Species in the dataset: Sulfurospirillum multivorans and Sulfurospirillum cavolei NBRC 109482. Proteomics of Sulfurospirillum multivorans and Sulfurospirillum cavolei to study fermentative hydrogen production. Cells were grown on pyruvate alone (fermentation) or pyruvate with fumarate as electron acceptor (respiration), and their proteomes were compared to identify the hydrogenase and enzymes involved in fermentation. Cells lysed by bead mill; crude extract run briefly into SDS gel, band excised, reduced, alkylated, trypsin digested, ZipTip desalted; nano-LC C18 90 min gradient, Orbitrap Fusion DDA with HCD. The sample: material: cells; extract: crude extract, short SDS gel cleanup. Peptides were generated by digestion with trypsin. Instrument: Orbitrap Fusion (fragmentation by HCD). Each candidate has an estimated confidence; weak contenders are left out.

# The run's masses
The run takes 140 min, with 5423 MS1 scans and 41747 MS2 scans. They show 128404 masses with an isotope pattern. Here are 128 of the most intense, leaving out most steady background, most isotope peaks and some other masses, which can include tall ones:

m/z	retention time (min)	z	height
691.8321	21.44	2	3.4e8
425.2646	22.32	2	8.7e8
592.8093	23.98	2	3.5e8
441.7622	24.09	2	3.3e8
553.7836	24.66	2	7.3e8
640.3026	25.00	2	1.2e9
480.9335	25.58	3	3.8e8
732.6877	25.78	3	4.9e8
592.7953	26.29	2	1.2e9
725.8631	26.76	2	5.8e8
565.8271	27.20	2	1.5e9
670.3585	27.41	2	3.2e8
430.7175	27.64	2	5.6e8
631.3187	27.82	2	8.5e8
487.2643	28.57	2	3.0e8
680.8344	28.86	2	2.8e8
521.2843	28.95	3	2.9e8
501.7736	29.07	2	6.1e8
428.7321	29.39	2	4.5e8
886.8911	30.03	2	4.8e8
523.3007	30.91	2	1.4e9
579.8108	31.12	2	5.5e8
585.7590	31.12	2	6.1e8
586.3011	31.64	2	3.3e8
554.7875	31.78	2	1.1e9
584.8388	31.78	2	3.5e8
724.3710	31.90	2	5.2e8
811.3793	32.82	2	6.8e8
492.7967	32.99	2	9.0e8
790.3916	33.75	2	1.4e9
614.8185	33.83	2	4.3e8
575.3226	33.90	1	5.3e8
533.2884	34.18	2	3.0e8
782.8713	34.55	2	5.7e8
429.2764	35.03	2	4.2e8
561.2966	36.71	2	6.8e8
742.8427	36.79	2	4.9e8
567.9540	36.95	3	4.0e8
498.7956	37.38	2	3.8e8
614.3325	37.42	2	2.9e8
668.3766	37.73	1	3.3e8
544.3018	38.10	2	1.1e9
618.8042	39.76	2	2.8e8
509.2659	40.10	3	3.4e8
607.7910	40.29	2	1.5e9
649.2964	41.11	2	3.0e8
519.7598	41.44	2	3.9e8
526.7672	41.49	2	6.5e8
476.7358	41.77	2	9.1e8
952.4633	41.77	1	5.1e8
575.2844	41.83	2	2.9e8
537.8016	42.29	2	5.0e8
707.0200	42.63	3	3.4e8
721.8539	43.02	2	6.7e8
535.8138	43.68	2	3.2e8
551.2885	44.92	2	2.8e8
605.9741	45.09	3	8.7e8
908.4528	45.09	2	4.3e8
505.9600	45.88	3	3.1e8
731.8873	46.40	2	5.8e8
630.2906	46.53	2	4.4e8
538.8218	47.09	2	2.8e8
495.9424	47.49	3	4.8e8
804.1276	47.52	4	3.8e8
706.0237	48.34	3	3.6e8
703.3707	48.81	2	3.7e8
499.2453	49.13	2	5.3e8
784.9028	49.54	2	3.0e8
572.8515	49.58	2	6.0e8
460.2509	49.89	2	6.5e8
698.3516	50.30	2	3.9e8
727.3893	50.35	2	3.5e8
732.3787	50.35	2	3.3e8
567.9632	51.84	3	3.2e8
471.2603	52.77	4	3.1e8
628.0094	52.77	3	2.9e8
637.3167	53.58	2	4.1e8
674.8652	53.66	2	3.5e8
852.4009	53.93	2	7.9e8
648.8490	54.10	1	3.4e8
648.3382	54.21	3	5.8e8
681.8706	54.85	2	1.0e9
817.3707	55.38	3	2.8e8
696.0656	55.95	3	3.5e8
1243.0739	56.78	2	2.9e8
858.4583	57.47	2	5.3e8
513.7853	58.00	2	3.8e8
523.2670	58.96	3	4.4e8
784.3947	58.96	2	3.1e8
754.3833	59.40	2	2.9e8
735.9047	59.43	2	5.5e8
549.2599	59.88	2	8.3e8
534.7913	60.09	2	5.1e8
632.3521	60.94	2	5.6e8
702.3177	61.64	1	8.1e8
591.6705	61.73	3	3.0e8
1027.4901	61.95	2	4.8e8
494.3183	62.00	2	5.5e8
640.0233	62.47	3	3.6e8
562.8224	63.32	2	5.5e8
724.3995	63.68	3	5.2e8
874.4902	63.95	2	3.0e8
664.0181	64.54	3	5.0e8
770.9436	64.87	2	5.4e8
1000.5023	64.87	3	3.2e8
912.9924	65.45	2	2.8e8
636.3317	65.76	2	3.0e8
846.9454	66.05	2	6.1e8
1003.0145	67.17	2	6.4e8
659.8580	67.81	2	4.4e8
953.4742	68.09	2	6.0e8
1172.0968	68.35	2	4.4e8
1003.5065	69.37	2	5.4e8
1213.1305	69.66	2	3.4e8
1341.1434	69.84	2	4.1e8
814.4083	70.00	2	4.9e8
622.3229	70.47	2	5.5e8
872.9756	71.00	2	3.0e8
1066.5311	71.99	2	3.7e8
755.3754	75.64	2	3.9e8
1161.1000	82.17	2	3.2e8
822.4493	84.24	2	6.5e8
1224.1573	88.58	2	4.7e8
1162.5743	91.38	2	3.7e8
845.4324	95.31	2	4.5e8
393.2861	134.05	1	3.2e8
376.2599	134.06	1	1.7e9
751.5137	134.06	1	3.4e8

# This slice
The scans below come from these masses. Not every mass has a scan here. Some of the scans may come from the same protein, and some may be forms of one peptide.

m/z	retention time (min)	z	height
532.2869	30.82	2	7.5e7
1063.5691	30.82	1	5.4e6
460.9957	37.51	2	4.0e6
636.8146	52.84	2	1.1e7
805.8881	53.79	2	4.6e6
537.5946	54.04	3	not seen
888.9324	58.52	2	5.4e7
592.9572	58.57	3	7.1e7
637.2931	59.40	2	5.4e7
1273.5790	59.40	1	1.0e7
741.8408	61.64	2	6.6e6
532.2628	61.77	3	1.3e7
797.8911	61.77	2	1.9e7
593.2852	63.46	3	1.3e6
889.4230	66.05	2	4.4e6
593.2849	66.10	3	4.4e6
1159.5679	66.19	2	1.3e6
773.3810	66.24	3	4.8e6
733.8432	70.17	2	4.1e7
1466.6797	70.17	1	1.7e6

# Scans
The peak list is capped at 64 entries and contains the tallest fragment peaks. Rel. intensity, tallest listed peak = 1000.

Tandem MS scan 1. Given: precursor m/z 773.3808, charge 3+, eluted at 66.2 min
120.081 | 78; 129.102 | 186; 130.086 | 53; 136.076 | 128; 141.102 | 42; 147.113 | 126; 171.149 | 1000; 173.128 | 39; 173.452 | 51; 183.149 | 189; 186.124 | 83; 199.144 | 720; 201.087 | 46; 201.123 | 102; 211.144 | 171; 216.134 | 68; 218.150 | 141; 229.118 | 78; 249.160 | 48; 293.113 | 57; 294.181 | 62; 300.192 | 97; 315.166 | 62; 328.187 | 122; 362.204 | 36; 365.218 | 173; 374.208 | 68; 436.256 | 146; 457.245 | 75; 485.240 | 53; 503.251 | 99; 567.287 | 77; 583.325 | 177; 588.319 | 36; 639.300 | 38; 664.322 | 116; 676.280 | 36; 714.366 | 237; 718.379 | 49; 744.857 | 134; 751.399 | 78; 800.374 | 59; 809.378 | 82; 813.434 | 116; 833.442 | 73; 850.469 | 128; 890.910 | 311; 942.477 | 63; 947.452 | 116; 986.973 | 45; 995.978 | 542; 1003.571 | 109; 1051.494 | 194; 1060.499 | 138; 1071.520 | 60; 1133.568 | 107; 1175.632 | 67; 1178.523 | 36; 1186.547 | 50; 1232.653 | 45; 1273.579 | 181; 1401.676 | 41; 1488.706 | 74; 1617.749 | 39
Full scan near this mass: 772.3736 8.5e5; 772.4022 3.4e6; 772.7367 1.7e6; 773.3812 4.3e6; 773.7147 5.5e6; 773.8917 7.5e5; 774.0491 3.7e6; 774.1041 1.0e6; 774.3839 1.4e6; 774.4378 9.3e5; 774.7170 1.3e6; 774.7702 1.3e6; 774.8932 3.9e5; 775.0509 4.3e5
Annotated peaks:
| m/z | ion |
|---|---|
| 147.113 | y1+ +K |
| 218.150 | y2+ +A |
| 365.218 | y3+ +F |
| 436.256 | y4+ +A |
| 583.325 | y5+ +F |
| 714.366 | y6+ +M |
| 813.434 | y7+ +V |
| 942.477 | y8+ +E |
| 1071.520 | y9+ +E |
| 1186.547 | y10+ +D |
| 1273.579 | y11+ +S |
| 1401.676 | y12+ +K |
| 1488.706 | y13+ +S |
| 744.857 | y13++ |
| 1617.749 | y14+ +E |
| 809.378 | y14++ |
| 890.910 | y15++ +Y |
| 947.452 | y16++ +L |
| 995.978 | y17++ +P |
| 664.322 | y17+++ |
| 1060.499 | y18++ +E |
| 199.144 | b2+ +VV |
| 328.187 | b3+ +E |
| 129.102 | y1-H2O+ |
| 130.086 | y1-NH3+ |
| 201.123 | y2-NH3+ |
| 800.374 | y14-H2O++ |
| 986.973 | y17-H2O++ |
| 1051.494 | y18-H2O++ |
| 171.149 | a2+ |
| 300.192 | a3+ |
| 183.149 | internal-PL-CO |
| 211.144 | internal-PL |
| 216.134 | internal-SK |
| 229.118 | internal-VE |
| 293.113 | internal-YE |
| 374.208 | internal-PLY |
| 503.251 | internal-EPLY |
| 718.379 | internal-PLYESK |
| 120.081 | Imm-F |
| 136.076 | Imm-Y |
Best hit: VVEPLYESKSDEEVMFAFAK
Certainty: 99%

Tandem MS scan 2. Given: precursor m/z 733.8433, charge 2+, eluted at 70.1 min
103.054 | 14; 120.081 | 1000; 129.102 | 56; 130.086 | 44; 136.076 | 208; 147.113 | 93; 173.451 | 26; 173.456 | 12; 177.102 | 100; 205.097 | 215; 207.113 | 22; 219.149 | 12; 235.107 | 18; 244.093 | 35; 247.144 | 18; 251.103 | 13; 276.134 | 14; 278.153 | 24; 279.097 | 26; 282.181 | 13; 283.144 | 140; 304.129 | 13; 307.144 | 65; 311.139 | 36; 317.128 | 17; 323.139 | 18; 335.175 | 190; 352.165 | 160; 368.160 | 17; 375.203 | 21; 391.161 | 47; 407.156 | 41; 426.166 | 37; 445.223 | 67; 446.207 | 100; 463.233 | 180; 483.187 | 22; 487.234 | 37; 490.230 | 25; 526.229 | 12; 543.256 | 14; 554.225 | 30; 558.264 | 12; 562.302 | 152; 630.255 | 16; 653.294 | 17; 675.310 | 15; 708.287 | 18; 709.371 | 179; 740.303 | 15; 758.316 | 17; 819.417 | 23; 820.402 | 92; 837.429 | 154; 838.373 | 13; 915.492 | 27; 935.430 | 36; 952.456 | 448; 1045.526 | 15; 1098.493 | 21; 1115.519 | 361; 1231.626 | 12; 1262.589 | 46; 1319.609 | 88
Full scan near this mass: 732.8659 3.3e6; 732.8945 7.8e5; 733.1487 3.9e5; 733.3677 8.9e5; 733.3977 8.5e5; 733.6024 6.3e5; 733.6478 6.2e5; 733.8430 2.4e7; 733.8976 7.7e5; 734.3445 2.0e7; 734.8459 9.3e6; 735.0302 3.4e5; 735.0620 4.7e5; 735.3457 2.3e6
Annotated peaks:
| m/z | ion |
|---|---|
| 147.113 | y1+ +K |
| 278.153 | y2+ +M |
| 335.175 | y3+ +G |
| 463.233 | y4+ +Q |
| 562.302 | y5+ +V |
| 709.371 | y6+ +F |
| 837.429 | y7+ +Q |
| 952.456 | y8+ +D |
| 1115.519 | y9+ +Y |
| 558.264 | y9++ |
| 1262.589 | y10+ +F |
| 1319.609 | y11+ +G |
| 205.097 | b2+ +FG |
| 352.165 | b3+ +F |
| 630.255 | b5+ +YD |
| 758.316 | b6+ +Q |
| 129.102 | y1-H2O+ |
| 130.086 | y1-NH3+ |
| 445.223 | y4-H2O+ |
| 446.207 | y4-NH3+ |
| 820.402 | y7-NH3+ |
| 935.430 | y8-NH3+ |
| 1098.493 | y9-NH3+ |
| 740.303 | b6-H2O+ |
| 177.102 | a2+ |
| 219.149 | internal-FV-CO |
| 244.093 | internal-DQ |
| 247.144 | internal-FV |
| 251.103 | internal-YD-CO |
| 276.134 | internal-QF |
| 279.097 | internal-YD |
| 283.144 | internal-FY-CO |
| 311.139 | internal-FY |
| 317.128 | internal-QGM |
| 368.160 | internal-GFY |
| 375.203 | internal-QFV |
| 391.161 | internal-DQF |
| 407.156 | internal-YDQ |
| 426.166 | internal-FYD |
| 483.187 | internal-GFYD |
| 490.230 | internal-DQFV |
| 554.225 | internal-FYDQ |
| 120.081 | Imm-F |
| 136.076 | Imm-Y |
Best hit: FGFYDQFVQGMK
Certainty: 99%

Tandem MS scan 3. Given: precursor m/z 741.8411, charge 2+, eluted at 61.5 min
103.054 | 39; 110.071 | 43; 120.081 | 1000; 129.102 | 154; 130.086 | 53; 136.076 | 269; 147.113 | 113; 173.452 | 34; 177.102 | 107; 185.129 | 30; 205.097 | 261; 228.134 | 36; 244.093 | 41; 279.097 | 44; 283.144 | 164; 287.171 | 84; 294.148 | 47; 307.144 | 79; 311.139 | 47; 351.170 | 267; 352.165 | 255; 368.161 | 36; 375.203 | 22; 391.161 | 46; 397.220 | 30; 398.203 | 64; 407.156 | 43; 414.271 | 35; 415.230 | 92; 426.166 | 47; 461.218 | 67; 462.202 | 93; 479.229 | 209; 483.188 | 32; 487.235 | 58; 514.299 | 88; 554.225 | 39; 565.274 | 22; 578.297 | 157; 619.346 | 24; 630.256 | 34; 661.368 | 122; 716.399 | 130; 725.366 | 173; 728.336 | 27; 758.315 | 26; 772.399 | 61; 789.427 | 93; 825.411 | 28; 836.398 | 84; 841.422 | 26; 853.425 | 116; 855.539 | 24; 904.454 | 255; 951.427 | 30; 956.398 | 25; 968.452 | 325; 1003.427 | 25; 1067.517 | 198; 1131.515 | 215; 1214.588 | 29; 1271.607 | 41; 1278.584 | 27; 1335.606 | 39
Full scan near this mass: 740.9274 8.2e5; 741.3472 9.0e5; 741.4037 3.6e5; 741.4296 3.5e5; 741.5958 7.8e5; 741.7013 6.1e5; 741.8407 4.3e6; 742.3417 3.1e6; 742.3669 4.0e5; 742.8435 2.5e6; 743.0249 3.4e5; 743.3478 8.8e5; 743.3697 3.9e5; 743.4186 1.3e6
Compared with scan 2, this peptide measures about 16.00 Da heavier. Recurring here: scan 2's b2+, b3+, b5+, b6+ and y1+. Shifted by that mass: scan 2's y2+ to 294.148, y3+ to 351.170, y4+ to 479.229, y5+ to 578.297, y6+ to 725.366.
Annotated peaks:
| m/z | ion |
|---|---|
| 147.113 | y1+ +K |
| 294.148 | y2+ +M(ox) |
| 351.170 | y3+ +G |
| 479.229 | y4+ +Q |
| 578.297 | y5+ +V |
| 725.366 | y6+ +F |
| 853.425 | y7+ +Q |
| 968.452 | y8+ +D |
| 1131.515 | y9+ +Y |
| 1278.584 | y10+ +F |
| 1335.606 | y11+ +G |
| 205.097 | b2+ +FG |
| 352.165 | b3+ +F |
| 630.256 | b5+ +YD |
| 758.315 | b6+ +Q |
| 129.102 | y1-H2O+ |
| 130.086 | y1-NH3+ |
| 287.171 | y3-CH4SO+ |
| 415.230 | y4-CH4SO+ |
| 461.218 | y4-H2O+ |
| 462.202 | y4-NH3+ |
| 514.299 | y5-CH4SO+ |
| 661.368 | y6-CH4SO+ |
| 789.427 | y7-CH4SO+ |
| 836.398 | y7-NH3+ |
| 904.454 | y8-CH4SO+ |
| 951.427 | y8-NH3+ |
| 1067.517 | y9-CH4SO+ |
| 1214.588 | y10-CH4SO+ |
| 1271.607 | y11-CH4SO+ |
| 177.102 | a2+ |
| 228.134 | internal-VQ |
| 244.093 | internal-DQ |
| 279.097 | internal-YD |
| 283.144 | internal-FY-CO |
| 311.139 | internal-FY |
| 368.161 | internal-GFY |
| 375.203 | internal-QFV |
| 391.161 | internal-DQF |
| 407.156 | internal-YDQ |
| 426.166 | internal-FYD |
| 483.188 | internal-GFYD |
| 554.225 | internal-FYDQ |
| 120.081 | Imm-F |
| 136.076 | Imm-Y |
Best hit: FGFYDQFVQGM(ox)K
Certainty: 99%

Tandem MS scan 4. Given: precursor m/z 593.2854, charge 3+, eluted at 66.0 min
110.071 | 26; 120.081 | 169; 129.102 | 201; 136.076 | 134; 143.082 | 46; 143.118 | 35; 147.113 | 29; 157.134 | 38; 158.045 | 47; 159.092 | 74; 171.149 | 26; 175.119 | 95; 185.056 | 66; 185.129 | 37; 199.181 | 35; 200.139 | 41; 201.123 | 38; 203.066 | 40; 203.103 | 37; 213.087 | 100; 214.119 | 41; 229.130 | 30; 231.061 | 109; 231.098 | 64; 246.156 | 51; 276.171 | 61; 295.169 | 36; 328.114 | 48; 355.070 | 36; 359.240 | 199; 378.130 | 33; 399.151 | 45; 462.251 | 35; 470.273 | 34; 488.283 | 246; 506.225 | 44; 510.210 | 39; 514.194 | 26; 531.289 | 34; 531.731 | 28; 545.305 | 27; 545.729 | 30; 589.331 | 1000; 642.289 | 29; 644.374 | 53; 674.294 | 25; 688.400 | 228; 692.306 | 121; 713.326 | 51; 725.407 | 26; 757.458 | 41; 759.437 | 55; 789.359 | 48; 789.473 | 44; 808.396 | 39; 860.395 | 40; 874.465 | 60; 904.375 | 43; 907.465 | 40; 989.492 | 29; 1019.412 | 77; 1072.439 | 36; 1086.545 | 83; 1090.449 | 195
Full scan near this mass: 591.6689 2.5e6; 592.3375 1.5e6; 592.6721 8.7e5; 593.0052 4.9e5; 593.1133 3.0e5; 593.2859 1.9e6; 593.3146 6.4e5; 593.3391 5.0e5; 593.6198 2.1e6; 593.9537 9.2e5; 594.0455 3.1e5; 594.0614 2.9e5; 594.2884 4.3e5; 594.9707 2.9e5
Annotated peaks:
| m/z | ion |
|---|---|
| 175.119 | y1+ +R |
| 246.156 | y2+ +A |
| 359.240 | y3+ +I |
| 488.283 | y4+ +E |
| 589.331 | y5+ +T |
| 295.169 | y5++ |
| 688.400 | y6+ +V |
| 759.437 | y7+ +A |
| 874.465 | y8+ +D |
| 989.492 | y9+ +D |
| 1086.545 | y10+ +P |
| 231.061 | b2+ +N(deam)D |
| 378.130 | b3+ +F |
| 506.225 | b4+ +K |
| 692.306 | b5+ +W |
| 789.359 | b6+ +P |
| 1019.412 | b8+ +DD |
| 510.210 | b8++ |
| 1090.449 | b9+ +A |
| 545.729 | b9++ |
| 229.130 | y2-NH3+ |
| 470.273 | y4-H2O+ |
| 674.294 | b5-H2O+ |
| 1072.439 | b9-H2O+ |
| 203.066 | a2+ |
| 157.134 | internal-IA-CO |
| 185.129 | internal-IA |
| 201.123 | internal-VT |
| 203.103 | internal-TE-CO |
| 213.087 | internal-PD |
| 231.098 | internal-TE |
| 276.171 | internal-FK |
| 328.114 | internal-PDD |
| 399.151 | internal-PDDA |
| 462.251 | internal-FKW |
| 514.194 | internal-WPDD |
| 120.081 | Imm-F |
| 159.092 | Imm-W |
Best hit: N(deam)DFKWPDDAVTEIAR
Certainty: 99%

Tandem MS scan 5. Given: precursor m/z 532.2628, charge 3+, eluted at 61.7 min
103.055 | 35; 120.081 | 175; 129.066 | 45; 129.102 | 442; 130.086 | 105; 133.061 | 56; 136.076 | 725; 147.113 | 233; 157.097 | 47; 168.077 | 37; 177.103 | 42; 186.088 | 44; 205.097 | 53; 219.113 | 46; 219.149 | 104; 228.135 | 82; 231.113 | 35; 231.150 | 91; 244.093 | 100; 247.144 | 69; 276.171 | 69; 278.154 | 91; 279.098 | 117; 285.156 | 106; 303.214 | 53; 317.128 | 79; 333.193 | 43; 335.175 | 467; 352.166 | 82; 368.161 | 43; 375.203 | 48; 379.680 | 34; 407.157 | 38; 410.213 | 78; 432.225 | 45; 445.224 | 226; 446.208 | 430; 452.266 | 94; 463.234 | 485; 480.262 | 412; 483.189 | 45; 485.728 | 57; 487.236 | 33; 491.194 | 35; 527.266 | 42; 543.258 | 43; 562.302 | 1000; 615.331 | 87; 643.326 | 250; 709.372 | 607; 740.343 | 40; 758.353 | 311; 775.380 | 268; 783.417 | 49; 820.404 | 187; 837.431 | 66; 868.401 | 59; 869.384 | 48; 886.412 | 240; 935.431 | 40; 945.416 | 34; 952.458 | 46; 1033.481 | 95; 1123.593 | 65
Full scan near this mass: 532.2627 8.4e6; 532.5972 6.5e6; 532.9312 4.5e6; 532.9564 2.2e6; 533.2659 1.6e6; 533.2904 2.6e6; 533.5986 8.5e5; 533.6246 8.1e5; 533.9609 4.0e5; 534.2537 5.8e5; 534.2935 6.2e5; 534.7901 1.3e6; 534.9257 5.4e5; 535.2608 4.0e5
Compared with scan 2, this peptide measures about 128.09 Da heavier. Recurring here: scan 2's y1+, y2+, y3+, y4+, y5+, y6+, y7+ and y8+. Shifted by that mass: scan 2's b2+ to 333.193 (b3+ here), b3+ to 480.262 (b4+ here), b5+ to 758.353 (b6+ here), b6+ to 886.412 (b7+ here).
Annotated peaks:
| m/z | ion |
|---|---|
| 147.113 | y1+ +K |
| 278.154 | y2+ +M |
| 335.175 | y3+ +G |
| 463.234 | y4+ +Q |
| 562.302 | y5+ +V |
| 709.372 | y6+ +F |
| 837.431 | y7+ +Q |
| 952.458 | y8+ +D |
| 276.171 | b2+ +KF |
| 333.193 | b3+ +G |
| 480.262 | b4+ +F |
| 643.326 | b5+ +Y |
| 758.353 | b6+ +D |
| 379.680 | b6++ |
| 886.412 | b7+ +Q |
| 1033.481 | b8+ +F |
| 129.102 | y1-H2O+ |
| 130.086 | y1-NH3+ |
| 445.224 | y4-H2O+ |
| 446.208 | y4-NH3+ |
| 820.404 | y7-NH3+ |
| 935.431 | y8-NH3+ |
| 740.343 | b6-H2O+ |
| 868.401 | b7-H2O+ |
| 869.384 | b7-NH3+ |
| 452.266 | a4+ |
| 615.331 | a5+ |
| 177.103 | internal-FG-CO |
| 186.088 | internal-QG |
| 205.097 | internal-FG |
| 219.149 | internal-FV-CO |
| 228.135 | internal-VQ |
| 244.093 | internal-DQ |
| 247.144 | internal-FV |
| 279.098 | internal-YD |
| 285.156 | internal-VQG |
| 317.128 | internal-QGM |
| 352.166 | internal-FGF |
| 368.161 | internal-GFY |
| 375.203 | internal-QFV |
| 407.157 | internal-YDQ |
| 432.225 | internal-FVQG |
| 483.189 | internal-GFYD |
| 120.081 | Imm-F |
| 136.076 | Imm-Y |
Best hit: KFGFYDQFVQGMK
Certainty: 99%

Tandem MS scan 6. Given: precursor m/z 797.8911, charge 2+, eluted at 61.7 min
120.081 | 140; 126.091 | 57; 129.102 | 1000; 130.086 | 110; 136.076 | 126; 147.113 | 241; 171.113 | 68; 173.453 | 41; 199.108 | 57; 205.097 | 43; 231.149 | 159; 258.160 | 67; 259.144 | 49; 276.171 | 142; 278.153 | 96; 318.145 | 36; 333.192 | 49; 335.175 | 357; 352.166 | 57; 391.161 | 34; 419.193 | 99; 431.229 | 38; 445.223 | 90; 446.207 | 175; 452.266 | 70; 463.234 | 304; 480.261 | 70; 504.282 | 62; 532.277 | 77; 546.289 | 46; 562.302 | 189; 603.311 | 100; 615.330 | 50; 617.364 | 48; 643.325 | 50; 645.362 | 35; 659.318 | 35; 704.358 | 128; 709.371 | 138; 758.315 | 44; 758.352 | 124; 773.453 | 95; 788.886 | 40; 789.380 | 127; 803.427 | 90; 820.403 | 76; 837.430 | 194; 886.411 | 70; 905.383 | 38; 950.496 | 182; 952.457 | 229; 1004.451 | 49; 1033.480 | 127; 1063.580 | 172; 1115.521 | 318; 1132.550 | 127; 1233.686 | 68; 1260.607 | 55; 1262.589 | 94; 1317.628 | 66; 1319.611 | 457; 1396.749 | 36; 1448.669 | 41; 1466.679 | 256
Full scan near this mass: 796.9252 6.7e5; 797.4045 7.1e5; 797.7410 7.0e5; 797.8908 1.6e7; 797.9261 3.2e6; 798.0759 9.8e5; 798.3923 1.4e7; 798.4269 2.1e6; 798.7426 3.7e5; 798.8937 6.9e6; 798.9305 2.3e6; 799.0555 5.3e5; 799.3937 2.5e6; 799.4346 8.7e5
Same neutral mass as scan 5, in a different charge state and at about the same time. Recurring here: that scan's y1+, y2+, y3+, y4+, y5+, y6+, y7+ and y8+.
Annotated peaks:
| m/z | ion |
|---|---|
| 147.113 | y1+ +K |
| 278.153 | y2+ +M |
| 335.175 | y3+ +G |
| 463.234 | y4+ +Q |
| 562.302 | y5+ +V |
| 709.371 | y6+ +F |
| 837.430 | y7+ +Q |
| 952.457 | y8+ +D |
| 1115.521 | y9+ +Y |
| 1262.589 | y10+ +F |
| 1319.611 | y11+ +G |
| 1466.679 | y12+ +F |
| 276.171 | b2+ +KF |
| 333.192 | b3+ +G |
| 480.261 | b4+ +F |
| 643.325 | b5+ +Y |
| 758.352 | b6+ +D |
| 886.411 | b7+ +Q |
| 1033.480 | b8+ +F |
| 1132.550 | b9+ +V |
| 1260.607 | b10+ +Q |
| 1317.628 | b11+ +G |
| 659.318 | b11++ |
| 1448.669 | b12+ +M |
| 129.102 | y1-H2O+ |
| 130.086 | y1-NH3+ |
| 318.145 | y3-NH3+ |
| 445.223 | y4-H2O+ |
| 446.207 | y4-NH3+ |
| 820.403 | y7-NH3+ |
| 258.160 | b2-H2O+ |
| 259.144 | b2-NH3+ |
| 452.266 | a4+ |
| 615.330 | a5+ |
| 788.886 | prec-H2O++ |
| 789.380 | prec-NH3++ |
| 205.097 | internal-FG |
| 352.166 | internal-FGF |
| 391.161 | internal-DQF |
| 120.081 | Imm-F |
| 136.076 | Imm-Y |
Best hit: KFGFYDQFVQGMK
Certainty: 99%

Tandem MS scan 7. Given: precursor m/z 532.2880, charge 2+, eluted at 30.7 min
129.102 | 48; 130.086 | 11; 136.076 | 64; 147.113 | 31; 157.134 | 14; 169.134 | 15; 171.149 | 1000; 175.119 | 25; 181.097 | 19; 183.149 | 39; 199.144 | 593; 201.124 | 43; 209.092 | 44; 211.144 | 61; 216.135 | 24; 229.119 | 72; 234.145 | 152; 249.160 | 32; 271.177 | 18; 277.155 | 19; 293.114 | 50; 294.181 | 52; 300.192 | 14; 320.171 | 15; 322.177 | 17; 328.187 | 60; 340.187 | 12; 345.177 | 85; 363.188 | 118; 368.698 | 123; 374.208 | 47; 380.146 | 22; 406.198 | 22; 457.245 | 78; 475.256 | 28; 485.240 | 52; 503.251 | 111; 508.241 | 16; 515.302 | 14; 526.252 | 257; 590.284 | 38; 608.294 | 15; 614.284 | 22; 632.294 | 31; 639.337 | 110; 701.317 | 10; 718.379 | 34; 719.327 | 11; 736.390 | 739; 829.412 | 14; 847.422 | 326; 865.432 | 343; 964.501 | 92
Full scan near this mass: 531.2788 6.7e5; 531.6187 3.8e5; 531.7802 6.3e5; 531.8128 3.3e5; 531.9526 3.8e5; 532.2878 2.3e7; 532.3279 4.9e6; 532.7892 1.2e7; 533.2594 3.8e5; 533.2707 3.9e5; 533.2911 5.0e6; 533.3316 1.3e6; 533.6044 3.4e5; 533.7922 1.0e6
Compared with scan 1, the neutral mass is about 1254.56 Da lighter. The peaks in common include scan 1's b2+, b3+ and y1+. Moved by the same mass, divided by the ion's charge: that scan's y13+ to 234.145 (y2+ here), y14+ to 363.188 (y3+ here), y16++ to 320.171 (y5++ here), y17++ to 368.698 (y6++ here).
Annotated peaks:
| m/z | ion |
|---|---|
| 147.113 | y1+ +K |
| 234.145 | y2+ +S |
| 363.188 | y3+ +E |
| 526.252 | y4+ +Y |
| 639.337 | y5+ +L |
| 320.171 | y5++ |
| 736.390 | y6+ +P |
| 368.698 | y6++ |
| 865.432 | y7+ +E |
| 964.501 | y8+ +V |
| 199.144 | b2+ +VV |
| 328.187 | b3+ +E |
| 129.102 | y1-H2O+ |
| 130.086 | y1-NH3+ |
| 216.135 | y2-H2O+ |
| 345.177 | y3-H2O+ |
| 508.241 | y4-H2O+ |
| 718.379 | y6-H2O+ |
| 847.422 | y7-H2O+ |
| 171.149 | a2+ |
| 300.192 | a3+ |
| 183.149 | internal-PL-CO |
| 201.124 | internal-VE-CO |
| 211.144 | internal-PL |
| 229.119 | internal-VE |
| 249.160 | internal-LY-CO |
| 277.155 | internal-LY |
| 293.114 | internal-YE |
| 322.177 | internal-EPL-H2O |
| 340.187 | internal-EPL |
| 374.208 | internal-PLY |
| 380.146 | internal-YES |
| 406.198 | internal-LYE |
| 503.251 | internal-EPLY |
| 590.284 | internal-PLYES |
| 136.076 | Imm-Y |
Best hit: VVEPLYESK
Certainty: 99%

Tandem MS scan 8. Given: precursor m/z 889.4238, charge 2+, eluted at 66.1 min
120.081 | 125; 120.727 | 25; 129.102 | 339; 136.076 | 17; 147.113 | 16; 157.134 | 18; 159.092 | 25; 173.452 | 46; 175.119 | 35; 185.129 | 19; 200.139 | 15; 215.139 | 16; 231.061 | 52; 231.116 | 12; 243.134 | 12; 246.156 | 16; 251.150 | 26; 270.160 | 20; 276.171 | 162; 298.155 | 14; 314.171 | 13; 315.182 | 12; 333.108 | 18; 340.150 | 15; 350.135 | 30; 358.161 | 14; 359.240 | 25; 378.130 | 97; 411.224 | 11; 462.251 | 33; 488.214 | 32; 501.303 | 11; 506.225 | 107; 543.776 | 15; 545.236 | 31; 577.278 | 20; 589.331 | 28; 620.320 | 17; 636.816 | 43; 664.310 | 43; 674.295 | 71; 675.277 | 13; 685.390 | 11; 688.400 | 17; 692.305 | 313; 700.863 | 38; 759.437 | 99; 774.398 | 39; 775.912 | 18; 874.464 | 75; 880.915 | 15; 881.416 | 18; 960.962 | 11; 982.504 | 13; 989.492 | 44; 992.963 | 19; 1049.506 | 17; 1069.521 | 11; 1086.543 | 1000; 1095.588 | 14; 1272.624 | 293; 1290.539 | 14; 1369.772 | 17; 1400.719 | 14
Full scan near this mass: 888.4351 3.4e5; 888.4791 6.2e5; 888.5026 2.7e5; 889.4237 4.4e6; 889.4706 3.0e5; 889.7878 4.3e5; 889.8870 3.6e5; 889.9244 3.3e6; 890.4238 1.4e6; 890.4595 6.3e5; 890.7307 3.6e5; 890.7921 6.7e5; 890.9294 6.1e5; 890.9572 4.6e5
Same neutral mass as scan 4, in a different charge state and at about the same time. Shared peaks include that scan's y2+, y3+, y5+, y6+, y7+, y8+, y9+ and y10+.
Annotated peaks:
| m/z | ion |
|---|---|
| 175.119 | y1+ +R |
| 246.156 | y2+ +A |
| 359.240 | y3+ +I |
| 589.331 | y5+ +TE |
| 688.400 | y6+ +V |
| 759.437 | y7+ +A |
| 874.464 | y8+ +D |
| 989.492 | y9+ +D |
| 1086.543 | y10+ +P |
| 543.776 | y10++ |
| 1272.624 | y11+ +W |
| 636.816 | y11++ |
| 1400.719 | y12+ +K |
| 700.863 | y12++ |
| 774.398 | y13++ +F |
| 231.061 | b2+ +N(deam)D |
| 378.130 | b3+ +F |
| 506.225 | b4+ +K |
| 692.305 | b5+ +W |
| 1069.521 | y10-NH3+ |
| 488.214 | b4-H2O+ |
| 674.295 | b5-H2O+ |
| 675.277 | b5-NH3+ |
| 350.135 | a3+ |
| 664.310 | a5+ |
| 880.915 | prec-NH3++ |
| 157.134 | internal-IA-CO |
| 185.129 | internal-IA |
| 215.139 | internal-EI-CO |
| 243.134 | internal-EI |
| 276.171 | internal-FK |
| 314.171 | internal-EIA |
| 315.182 | internal-KW |
| 462.251 | internal-FKW |
| 577.278 | internal-DFKW |
| 120.081 | Imm-F |
| 159.092 | Imm-W |
| 881.416 | prec-NH3++ iso1 |
Best hit: N(deam)DFKWPDDAVTEIAR
Certainty: 98%

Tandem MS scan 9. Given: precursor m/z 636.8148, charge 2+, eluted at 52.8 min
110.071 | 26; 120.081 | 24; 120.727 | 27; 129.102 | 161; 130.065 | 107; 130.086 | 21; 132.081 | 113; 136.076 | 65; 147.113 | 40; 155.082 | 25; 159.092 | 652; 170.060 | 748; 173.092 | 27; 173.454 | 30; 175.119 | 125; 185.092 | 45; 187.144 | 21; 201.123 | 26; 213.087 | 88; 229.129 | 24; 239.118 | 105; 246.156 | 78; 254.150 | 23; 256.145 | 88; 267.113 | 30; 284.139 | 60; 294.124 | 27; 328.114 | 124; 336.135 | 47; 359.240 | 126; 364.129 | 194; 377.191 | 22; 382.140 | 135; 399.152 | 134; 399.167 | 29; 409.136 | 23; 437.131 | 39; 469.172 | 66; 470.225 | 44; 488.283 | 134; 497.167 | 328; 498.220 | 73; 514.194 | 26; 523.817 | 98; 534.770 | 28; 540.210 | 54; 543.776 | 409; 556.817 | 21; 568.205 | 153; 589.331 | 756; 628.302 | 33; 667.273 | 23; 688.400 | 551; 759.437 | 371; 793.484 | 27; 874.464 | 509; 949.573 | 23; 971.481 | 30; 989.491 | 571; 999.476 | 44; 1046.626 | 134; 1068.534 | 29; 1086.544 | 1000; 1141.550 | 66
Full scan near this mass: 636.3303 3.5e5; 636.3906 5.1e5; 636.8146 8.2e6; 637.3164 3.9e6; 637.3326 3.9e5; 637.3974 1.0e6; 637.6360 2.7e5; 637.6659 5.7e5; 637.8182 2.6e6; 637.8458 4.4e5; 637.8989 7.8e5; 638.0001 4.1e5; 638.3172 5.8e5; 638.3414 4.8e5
Compared with scan 8, the neutral mass is about 505.22 Da lighter. The peaks in common include that scan's y3+, y5+, y6+, y7+, y8+, y9+, y10+ and y10++.
Annotated peaks:
| m/z | ion |
|---|---|
| 175.119 | y1+ +R |
| 246.156 | y2+ +A |
| 359.240 | y3+ +I |
| 488.283 | y4+ +E |
| 589.331 | y5+ +T |
| 688.400 | y6+ +V |
| 759.437 | y7+ +A |
| 874.464 | y8+ +D |
| 989.491 | y9+ +D |
| 1086.544 | y10+ +P |
| 543.776 | y10++ |
| 284.139 | b2+ +WP |
| 399.167 | b3+ +D |
| 514.194 | b4+ +D |
| 229.129 | y2-NH3+ |
| 971.481 | y9-H2O+ |
| 1068.534 | y10-H2O+ |
| 534.770 | y10-H2O++ |
| 256.145 | a2+ |
| 628.302 | prec-NH3++ |
| 185.092 | internal-PD-CO |
| 201.123 | internal-VT |
| 213.087 | internal-PD |
| 328.114 | internal-PDD |
| 399.152 | internal-PDDA |
| 498.220 | internal-PDDAV |
| 159.092 | Imm-W |
Best hit: WPDDAVTEIAR
Certainty: 99%

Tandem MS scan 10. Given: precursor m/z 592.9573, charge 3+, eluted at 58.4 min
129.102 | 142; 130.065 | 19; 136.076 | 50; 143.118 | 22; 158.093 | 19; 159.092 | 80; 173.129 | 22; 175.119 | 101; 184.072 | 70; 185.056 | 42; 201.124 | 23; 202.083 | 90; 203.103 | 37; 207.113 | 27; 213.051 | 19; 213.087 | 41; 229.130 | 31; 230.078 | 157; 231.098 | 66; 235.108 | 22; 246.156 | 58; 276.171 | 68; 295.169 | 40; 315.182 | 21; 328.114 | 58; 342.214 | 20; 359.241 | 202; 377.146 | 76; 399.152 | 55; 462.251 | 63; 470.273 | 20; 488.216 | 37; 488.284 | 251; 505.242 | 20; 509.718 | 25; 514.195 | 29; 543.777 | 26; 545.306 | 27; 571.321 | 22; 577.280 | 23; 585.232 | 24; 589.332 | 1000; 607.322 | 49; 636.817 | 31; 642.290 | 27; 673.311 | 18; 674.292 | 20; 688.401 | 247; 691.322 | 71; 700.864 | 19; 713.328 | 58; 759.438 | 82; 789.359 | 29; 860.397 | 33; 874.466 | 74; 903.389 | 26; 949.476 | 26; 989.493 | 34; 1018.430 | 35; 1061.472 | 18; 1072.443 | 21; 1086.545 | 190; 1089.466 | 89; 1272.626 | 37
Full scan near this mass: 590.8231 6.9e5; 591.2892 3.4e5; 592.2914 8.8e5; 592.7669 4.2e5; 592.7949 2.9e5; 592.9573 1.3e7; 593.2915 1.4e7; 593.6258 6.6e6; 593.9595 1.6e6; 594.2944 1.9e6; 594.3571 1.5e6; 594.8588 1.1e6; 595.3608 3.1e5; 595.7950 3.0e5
Compared with scan 8, this peptide measures about 0.98 Da lighter. Recurring here: scan 8's y7+, y8+, y9+, y10+, y10++, y11+, y11++ and y12++. Moved by the same mass: scan 8's b2+ to 230.078, b3+ to 377.146, b4+ to 505.242, b5+ to 691.322.
Annotated peaks:
| m/z | ion |
|---|---|
| 175.119 | y1+ +R |
| 246.156 | y2+ +A |
| 359.241 | y3+ +I |
| 488.284 | y4+ +E |
| 589.332 | y5+ +T |
| 295.169 | y5++ |
| 688.401 | y6+ +V |
| 759.438 | y7+ +A |
| 874.466 | y8+ +D |
| 989.493 | y9+ +D |
| 1086.545 | y10+ +P |
| 543.777 | y10++ |
| 1272.626 | y11+ +W |
| 636.817 | y11++ |
| 700.864 | y12++ +K |
| 230.078 | b2+ +ND |
| 377.146 | b3+ +F |
| 505.242 | b4+ +K |
| 691.322 | b5+ +W |
| 1018.430 | b8+ +PDD |
| 509.718 | b8++ |
| 1089.466 | b9+ +A |
| 158.093 | y1-NH3+ |
| 229.130 | y2-NH3+ |
| 342.214 | y3-NH3+ |
| 470.273 | y4-H2O+ |
| 571.321 | y5-H2O+ |
| 213.051 | b2-NH3+ |
| 488.216 | b4-NH3+ |
| 673.311 | b5-H2O+ |
| 674.292 | b5-NH3+ |
| 1072.443 | b9-NH3+ |
| 202.083 | a2+ |
| 1061.472 | a9+ |
| 173.129 | internal-VT-CO |
| 201.124 | internal-VT |
| 203.103 | internal-TE-CO |
| 213.087 | internal-PD |
| 231.098 | internal-TE |
| 276.171 | internal-FK |
| 315.182 | internal-KW |
| 328.114 | internal-PDD |
| 399.152 | internal-PDDA |
| 462.251 | internal-FKW |
| 514.195 | internal-WPDD |
| 577.280 | internal-DFKW |
| 159.092 | Imm-W |
Best hit: NDFKWPDDAVTEIAR
Certainty: 99%

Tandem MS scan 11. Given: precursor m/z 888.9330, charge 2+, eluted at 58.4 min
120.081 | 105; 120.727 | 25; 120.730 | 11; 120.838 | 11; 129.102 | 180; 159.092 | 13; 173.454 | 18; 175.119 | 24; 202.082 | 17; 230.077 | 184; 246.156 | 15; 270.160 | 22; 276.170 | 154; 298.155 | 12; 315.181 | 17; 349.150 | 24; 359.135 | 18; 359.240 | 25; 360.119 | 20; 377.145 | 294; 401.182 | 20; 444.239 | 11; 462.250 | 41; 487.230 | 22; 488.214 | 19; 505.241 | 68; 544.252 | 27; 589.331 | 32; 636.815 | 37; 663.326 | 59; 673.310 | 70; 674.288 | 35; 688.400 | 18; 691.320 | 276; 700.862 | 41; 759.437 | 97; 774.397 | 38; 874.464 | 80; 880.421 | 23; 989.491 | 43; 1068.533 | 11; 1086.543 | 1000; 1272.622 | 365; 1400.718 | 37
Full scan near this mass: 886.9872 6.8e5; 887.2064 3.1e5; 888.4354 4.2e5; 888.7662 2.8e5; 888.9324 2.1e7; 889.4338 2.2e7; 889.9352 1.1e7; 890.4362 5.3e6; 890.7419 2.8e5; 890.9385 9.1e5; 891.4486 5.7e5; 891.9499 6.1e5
Same neutral mass as scan 10, at another charge and at about the same time. Recurring here: that scan's y6+, y7+, y8+, y9+, y10+, y11+, y11++ and y12++.
Annotated peaks:
| m/z | ion |
|---|---|
| 175.119 | y1+ +R |
| 246.156 | y2+ +A |
| 359.240 | y3+ +I |
| 589.331 | y5+ +TE |
| 688.400 | y6+ +V |
| 759.437 | y7+ +A |
| 874.464 | y8+ +D |
| 989.491 | y9+ +D |
| 1086.543 | y10+ +P |
| 1272.622 | y11+ +W |
| 636.815 | y11++ |
| 1400.718 | y12+ +K |
| 700.862 | y12++ |
| 774.397 | y13++ +F |
| 230.077 | b2+ +ND |
| 377.145 | b3+ +F |
| 505.241 | b4+ +K |
| 691.320 | b5+ +W |
| 1068.533 | y10-H2O+ |
| 359.135 | b3-H2O+ |
| 360.119 | b3-NH3+ |
| 487.230 | b4-H2O+ |
| 488.214 | b4-NH3+ |
| 673.310 | b5-H2O+ |
| 674.288 | b5-NH3+ |
| 202.082 | a2+ |
| 349.150 | a3+ |
| 663.326 | a5+ |
| 880.421 | prec-NH3++ |
| 276.170 | internal-FK |
| 315.181 | internal-KW |
| 462.250 | internal-FKW |
| 120.081 | Imm-F |
| 159.092 | Imm-W |
Best hit: NDFKWPDDAVTEIAR
Certainty: 99%

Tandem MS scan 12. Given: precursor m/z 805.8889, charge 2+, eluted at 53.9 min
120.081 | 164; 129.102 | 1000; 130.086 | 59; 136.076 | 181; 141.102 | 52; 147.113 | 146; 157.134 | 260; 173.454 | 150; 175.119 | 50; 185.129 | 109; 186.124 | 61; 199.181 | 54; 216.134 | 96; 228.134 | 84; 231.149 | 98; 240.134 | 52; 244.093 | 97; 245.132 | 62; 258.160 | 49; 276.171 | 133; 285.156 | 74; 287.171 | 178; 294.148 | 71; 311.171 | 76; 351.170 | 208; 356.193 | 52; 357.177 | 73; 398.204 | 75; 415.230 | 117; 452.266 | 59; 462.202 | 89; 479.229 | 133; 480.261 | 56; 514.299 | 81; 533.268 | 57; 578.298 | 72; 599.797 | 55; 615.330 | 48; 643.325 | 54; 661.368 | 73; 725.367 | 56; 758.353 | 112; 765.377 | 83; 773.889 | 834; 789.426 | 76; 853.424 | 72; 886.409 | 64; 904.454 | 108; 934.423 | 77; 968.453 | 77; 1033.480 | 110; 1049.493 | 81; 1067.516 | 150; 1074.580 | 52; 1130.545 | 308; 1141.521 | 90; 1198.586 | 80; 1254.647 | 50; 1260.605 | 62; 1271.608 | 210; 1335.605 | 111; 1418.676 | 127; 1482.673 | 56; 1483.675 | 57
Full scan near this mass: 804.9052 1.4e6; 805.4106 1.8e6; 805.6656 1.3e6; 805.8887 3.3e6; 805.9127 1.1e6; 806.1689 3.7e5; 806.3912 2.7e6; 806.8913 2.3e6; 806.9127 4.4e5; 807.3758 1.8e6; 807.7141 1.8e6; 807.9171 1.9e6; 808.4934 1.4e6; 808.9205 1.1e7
Compared with scan 6, the neutral mass is about 16.00 Da heavier. The peaks in common include that scan's b2+, b4+, b5+, b6+, b7+, b8+, b10+ and y1+. Shifted by that mass: that scan's y2+ to 294.148, y3+ to 351.170, y4+ to 479.229, y5+ to 578.298, y6+ to 725.367.
Annotated peaks:
| m/z | ion |
|---|---|
| 147.113 | y1+ +K |
| 294.148 | y2+ +M(ox) |
| 351.170 | y3+ +G |
| 479.229 | y4+ +Q |
| 578.298 | y5+ +V |
| 725.367 | y6+ +F |
| 853.424 | y7+ +Q |
| 968.453 | y8+ +D |
| 1335.605 | y11+ +GFY |
| 1482.673 | y12+ +F |
| 276.171 | b2+ +KF |
| 480.261 | b4+ +GF |
| 643.325 | b5+ +Y |
| 758.353 | b6+ +D |
| 886.409 | b7+ +Q |
| 1033.480 | b8+ +F |
| 1260.605 | b10+ +VQ |
| 129.102 | y1-H2O+ |
| 130.086 | y1-NH3+ |
| 287.171 | y3-CH4SO+ |
| 415.230 | y4-CH4SO+ |
| 462.202 | y4-NH3+ |
| 514.299 | y5-CH4SO+ |
| 661.368 | y6-CH4SO+ |
| 789.426 | y7-CH4SO+ |
| 904.454 | y8-CH4SO+ |
| 1067.516 | y9-CH4SO+ |
| 1271.608 | y11-CH4SO+ |
| 1418.676 | y12-CH4SO+ |
| 258.160 | b2-H2O+ |
| 452.266 | a4+ |
| 615.330 | a5+ |
| 773.889 | prec-CH4SO++ |
| 285.156 | internal-VQG |
| 120.081 | Imm-F |
| 136.076 | Imm-Y |
| 1483.675 | y12+ iso1 |
Best hit: KFGFYDQFVQGM(ox)K
Certainty: 99%

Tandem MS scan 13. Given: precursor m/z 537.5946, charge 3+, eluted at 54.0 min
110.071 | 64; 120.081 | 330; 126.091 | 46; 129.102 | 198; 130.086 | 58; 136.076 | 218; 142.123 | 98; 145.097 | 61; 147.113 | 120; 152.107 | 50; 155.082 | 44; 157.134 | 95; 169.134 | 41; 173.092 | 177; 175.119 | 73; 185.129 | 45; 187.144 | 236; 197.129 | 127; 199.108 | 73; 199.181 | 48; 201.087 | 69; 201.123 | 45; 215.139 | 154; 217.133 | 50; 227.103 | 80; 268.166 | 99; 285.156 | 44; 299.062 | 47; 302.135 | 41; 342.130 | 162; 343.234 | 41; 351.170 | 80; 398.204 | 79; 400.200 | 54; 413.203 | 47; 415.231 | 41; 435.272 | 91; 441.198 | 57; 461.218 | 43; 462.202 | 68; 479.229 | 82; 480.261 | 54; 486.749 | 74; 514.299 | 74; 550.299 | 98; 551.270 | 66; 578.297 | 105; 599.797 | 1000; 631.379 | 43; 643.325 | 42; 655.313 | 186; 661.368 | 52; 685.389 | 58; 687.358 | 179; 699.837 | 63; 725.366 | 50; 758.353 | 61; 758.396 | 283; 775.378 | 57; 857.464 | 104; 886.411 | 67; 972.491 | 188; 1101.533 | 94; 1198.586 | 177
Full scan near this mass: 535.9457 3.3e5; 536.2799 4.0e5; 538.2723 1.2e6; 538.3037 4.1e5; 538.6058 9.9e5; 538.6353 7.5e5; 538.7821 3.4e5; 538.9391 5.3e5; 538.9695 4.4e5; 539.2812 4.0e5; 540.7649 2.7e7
The same neutral mass as scan 12, in a different charge state and at about the same time. The peaks in common include scan 12's b5+, b6+, b7+, y1+, y3+, y4+, y5+ and y6+.
Annotated peaks:
| m/z | ion |
|---|---|
| 147.113 | y1+ +K |
| 351.170 | y3+ +GM(ox) |
| 479.229 | y4+ +Q |
| 578.297 | y5+ +V |
| 725.366 | y6+ +F |
| 480.261 | b4+ |
| 643.325 | b5+ +Y |
| 758.353 | b6+ +D |
| 886.411 | b7+ +Q |
| 129.102 | y1-H2O+ |
| 130.086 | y1-NH3+ |
| 415.231 | y4-CH4SO+ |
| 461.218 | y4-H2O+ |
| 462.202 | y4-NH3+ |
| 514.299 | y5-CH4SO+ |
| 661.368 | y6-CH4SO+ |
| 120.081 | Imm-F |
| 136.076 | Imm-Y |
Best hit: KFGFYDQFVQGM(ox)K
Certainty: 99%
Probably mixed in: LTAEPEDVAHDIFR, charge 3, m/z 538.27; its peaks: y1+ 175.119, b2+ 215.139, y3+ 435.272, y4+ 550.299, y5+ 687.358, y6+ 758.396, y7+ 857.464, y8+ 972.491, y9+ 1101.533, y10+ 1198.586

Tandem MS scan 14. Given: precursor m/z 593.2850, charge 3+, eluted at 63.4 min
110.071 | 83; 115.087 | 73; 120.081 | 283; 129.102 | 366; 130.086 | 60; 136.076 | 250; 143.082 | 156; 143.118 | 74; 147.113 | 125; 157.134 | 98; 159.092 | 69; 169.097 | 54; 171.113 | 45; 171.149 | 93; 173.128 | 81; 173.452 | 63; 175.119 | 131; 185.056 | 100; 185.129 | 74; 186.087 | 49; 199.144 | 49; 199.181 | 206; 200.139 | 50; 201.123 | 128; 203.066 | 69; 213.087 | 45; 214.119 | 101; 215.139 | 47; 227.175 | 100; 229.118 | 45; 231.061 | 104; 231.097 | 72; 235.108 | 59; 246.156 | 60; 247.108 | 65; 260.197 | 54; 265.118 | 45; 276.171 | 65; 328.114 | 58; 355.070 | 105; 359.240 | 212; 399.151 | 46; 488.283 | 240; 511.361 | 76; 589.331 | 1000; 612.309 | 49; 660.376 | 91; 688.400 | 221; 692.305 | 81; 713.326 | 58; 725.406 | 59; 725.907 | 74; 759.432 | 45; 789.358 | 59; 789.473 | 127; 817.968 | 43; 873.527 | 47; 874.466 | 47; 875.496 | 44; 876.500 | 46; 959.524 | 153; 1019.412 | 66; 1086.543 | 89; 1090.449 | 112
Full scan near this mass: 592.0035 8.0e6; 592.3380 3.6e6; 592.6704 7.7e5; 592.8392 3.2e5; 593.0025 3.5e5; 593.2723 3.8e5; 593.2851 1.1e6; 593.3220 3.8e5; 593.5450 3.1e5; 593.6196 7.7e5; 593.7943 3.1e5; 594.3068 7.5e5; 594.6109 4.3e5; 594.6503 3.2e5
Same neutral mass as scan 8, in a different charge state, but 3 min earlier. Shared peaks include that scan's y1+, y2+, y3+, y5+, y6+, y7+, y8+ and y10+.
Annotated peaks:
| m/z | ion |
|---|---|
| 175.119 | y1+ +R |
| 246.156 | y2+ +A |
| 359.240 | y3+ +I |
| 488.283 | y4+ +E |
| 589.331 | y5+ +T |
| 688.400 | y6+ +V |
| 759.432 | y7+ +A |
| 874.466 | y8+ +D |
| 1086.543 | y10+ +PD |
| 231.061 | b2+ +N(deam)D |
| 692.305 | b5+ +FKW |
| 789.358 | b6+ +P |
| 1019.412 | b8+ +DD |
| 1090.449 | b9+ +A |
| 203.066 | a2+ |
| 143.118 | internal-AV-CO |
| 157.134 | internal-IA-CO |
| 171.113 | internal-AV |
| 173.128 | internal-VT-CO |
| 185.129 | internal-IA |
| 201.123 | internal-VT |
| 213.087 | internal-PD |
| 231.097 | internal-TE |
| 276.171 | internal-FK |
| 328.114 | internal-PDD |
| 399.151 | internal-PDDA |
| 120.081 | Imm-F |
| 159.092 | Imm-W |
Best hit: N(deam)DFKWPDDAVTEIAR
Certainty: 98%

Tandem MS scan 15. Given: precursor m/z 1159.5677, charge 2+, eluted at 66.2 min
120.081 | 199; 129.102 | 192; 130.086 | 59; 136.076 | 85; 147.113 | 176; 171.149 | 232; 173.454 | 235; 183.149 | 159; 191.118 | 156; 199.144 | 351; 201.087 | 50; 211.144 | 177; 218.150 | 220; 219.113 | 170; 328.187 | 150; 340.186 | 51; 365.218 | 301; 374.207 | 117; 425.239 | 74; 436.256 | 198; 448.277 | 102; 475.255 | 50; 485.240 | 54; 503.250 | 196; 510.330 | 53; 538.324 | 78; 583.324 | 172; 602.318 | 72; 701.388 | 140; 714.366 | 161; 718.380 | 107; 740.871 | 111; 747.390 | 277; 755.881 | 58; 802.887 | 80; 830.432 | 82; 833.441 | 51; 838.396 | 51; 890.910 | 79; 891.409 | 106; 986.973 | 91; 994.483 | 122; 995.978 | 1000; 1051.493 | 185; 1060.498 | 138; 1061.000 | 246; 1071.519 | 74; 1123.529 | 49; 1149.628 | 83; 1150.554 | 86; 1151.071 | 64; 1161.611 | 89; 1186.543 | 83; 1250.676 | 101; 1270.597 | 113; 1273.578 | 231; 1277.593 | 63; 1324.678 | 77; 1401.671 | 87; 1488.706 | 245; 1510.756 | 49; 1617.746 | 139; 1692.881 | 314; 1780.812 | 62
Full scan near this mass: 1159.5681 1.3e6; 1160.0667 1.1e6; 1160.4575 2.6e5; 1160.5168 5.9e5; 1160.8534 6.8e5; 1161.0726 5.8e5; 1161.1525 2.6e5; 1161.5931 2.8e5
The same neutral mass as scan 1, in a different charge state and at about the same time. The peaks in common include that scan's y10+, y11+, y12+, y13+, y14+, y15++, y17++ and y18++.
Annotated peaks:
| m/z | ion |
|---|---|
| 147.113 | y1+ +K |
| 218.150 | y2+ +A |
| 365.218 | y3+ +F |
| 436.256 | y4+ +A |
| 583.324 | y5+ +F |
| 714.366 | y6+ +M |
| 1071.519 | y9+ +EEV |
| 1186.543 | y10+ +D |
| 1273.578 | y11+ +S |
| 1401.671 | y12+ +K |
| 1488.706 | y13+ +S |
| 1617.746 | y14+ +E |
| 1780.812 | y15+ +Y |
| 890.910 | y15++ |
| 995.978 | y17++ +PL |
| 1060.498 | y18++ +E |
| 199.144 | b2+ +VV |
| 328.187 | b3+ +E |
| 425.239 | b4+ +P |
| 538.324 | b5+ +L |
| 701.388 | b6+ +Y |
| 830.432 | b7+ +E |
| 802.887 | b14++ |
| 129.102 | y1-H2O+ |
| 130.086 | y1-NH3+ |
| 986.973 | y17-H2O++ |
| 1051.493 | y18-H2O++ |
| 171.149 | a2+ |
| 510.330 | a5+ |
| 1150.554 | prec-H2O++ |
| 183.149 | internal-PL-CO |
| 191.118 | internal-FA-CO |
| 211.144 | internal-PL |
| 219.113 | internal-FA |
| 340.186 | internal-EPL |
| 374.207 | internal-PLY |
| 503.250 | internal-EPLY |
| 718.380 | internal-PLYESK |
| 120.081 | Imm-F |
| 136.076 | Imm-Y |
| 891.409 | y15++ iso1 |
| 1061.000 | y18++ iso1 |
Best hit: VVEPLYESKSDEEVMFAFAK
Certainty: 99%

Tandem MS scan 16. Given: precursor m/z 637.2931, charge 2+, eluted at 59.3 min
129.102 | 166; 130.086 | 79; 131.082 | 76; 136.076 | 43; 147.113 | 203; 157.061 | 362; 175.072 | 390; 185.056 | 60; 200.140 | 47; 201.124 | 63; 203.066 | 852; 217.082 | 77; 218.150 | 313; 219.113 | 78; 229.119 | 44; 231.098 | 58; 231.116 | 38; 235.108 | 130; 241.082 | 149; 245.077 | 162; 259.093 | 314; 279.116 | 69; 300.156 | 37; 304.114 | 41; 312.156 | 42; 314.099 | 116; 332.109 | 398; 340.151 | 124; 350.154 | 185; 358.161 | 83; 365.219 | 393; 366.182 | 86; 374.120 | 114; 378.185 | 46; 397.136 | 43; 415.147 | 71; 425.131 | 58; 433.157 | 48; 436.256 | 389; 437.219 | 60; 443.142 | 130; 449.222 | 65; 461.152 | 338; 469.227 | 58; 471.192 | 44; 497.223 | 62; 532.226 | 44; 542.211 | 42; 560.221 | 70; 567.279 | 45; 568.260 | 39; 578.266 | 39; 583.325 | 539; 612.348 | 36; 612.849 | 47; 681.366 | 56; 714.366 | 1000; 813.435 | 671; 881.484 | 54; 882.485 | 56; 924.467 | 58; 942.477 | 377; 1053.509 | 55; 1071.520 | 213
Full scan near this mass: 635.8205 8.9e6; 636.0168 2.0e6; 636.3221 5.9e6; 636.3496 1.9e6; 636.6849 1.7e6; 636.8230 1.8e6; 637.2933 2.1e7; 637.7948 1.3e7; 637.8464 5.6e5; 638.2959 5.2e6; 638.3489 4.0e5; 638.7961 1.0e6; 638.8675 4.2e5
Relative to scan 1, the neutral mass is about 1044.55 Da lighter. The peaks in common include that scan's y2+, y3+, y4+, y5+, y6+, y7+, y8+ and y9+.
Annotated peaks:
| m/z | ion |
|---|---|
| 147.113 | y1+ +K |
| 218.150 | y2+ +A |
| 365.219 | y3+ +F |
| 436.256 | y4+ +A |
| 583.325 | y5+ +F |
| 714.366 | y6+ +M |
| 813.435 | y7+ +V |
| 942.477 | y8+ +E |
| 1071.520 | y9+ +E |
| 203.066 | b2+ +SD |
| 332.109 | b3+ +E |
| 461.152 | b4+ +E |
| 560.221 | b5+ +V |
| 129.102 | y1-H2O+ |
| 130.086 | y1-NH3+ |
| 200.140 | y2-H2O+ |
| 201.124 | y2-NH3+ |
| 924.467 | y8-H2O+ |
| 1053.509 | y9-H2O+ |
| 185.056 | b2-H2O+ |
| 314.099 | b3-H2O+ |
| 443.142 | b4-H2O+ |
| 542.211 | b5-H2O+ |
| 175.072 | a2+ |
| 304.114 | a3+ |
| 433.157 | a4+ |
| 532.226 | a5+ |
| 217.082 | internal-DE-CO |
| 219.113 | internal-FA |
| 229.119 | internal-EV |
| 231.098 | internal-EE-CO |
| 231.116 | internal-VM |
| 241.082 | internal-EE-H2O |
| 245.077 | internal-DE |
| 259.093 | internal-EE |
| 279.116 | internal-MF |
| 340.151 | internal-EEV-H2O |
| 350.154 | internal-MFA |
| 358.161 | internal-EEV |
| 366.182 | internal-FAF |
| 374.120 | internal-DEE |
| 378.185 | internal-VMF |
| 437.219 | internal-FAFA |
| 449.222 | internal-VMFA |
| 497.223 | internal-MFAF |
Best hit: SDEEVMFAFAK
Certainty: 99%

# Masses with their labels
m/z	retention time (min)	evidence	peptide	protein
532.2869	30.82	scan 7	VVEPLYESK	fdhA3
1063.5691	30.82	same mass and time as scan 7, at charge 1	VVEPLYESK	fdhA3
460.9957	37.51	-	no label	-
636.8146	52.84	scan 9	WPDDAVTEIAR	fdhA3
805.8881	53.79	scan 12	KFGFYDQFVQGM(ox)K	fdhA3
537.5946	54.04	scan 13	KFGFYDQFVQGM(ox)K	fdhA3
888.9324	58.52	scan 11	NDFKWPDDAVTEIAR	fdhA3
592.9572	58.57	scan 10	NDFKWPDDAVTEIAR	fdhA3
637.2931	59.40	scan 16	SDEEVMFAFAK	fdhA3
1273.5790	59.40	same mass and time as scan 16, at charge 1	SDEEVMFAFAK	fdhA3
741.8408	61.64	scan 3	FGFYDQFVQGM(ox)K	fdhA3
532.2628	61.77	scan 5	KFGFYDQFVQGMK	fdhA3
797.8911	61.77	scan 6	KFGFYDQFVQGMK	fdhA3
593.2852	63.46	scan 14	N(deam)DFKWPDDAVTEIAR	fdhA3
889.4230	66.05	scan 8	N(deam)DFKWPDDAVTEIAR	fdhA3
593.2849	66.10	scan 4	N(deam)DFKWPDDAVTEIAR	fdhA3
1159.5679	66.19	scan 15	VVEPLYESKSDEEVMFAFAK	fdhA3
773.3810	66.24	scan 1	VVEPLYESKSDEEVMFAFAK	fdhA3
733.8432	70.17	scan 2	FGFYDQFVQGMK	fdhA3
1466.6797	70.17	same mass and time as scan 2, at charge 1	FGFYDQFVQGMK	fdhA3

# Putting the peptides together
- Scans 1, 2, 3, 4, 5, 6, 7, 8, 9, 10, 11, 12, 13, 14, 15 and 16: 7 peptides of Formate dehydrogenase, catalytic subunit alpha FdhA (fdhA3, A0AA86AQU3). These scans cover residues 537-569 and 582-596 of its 945 residues.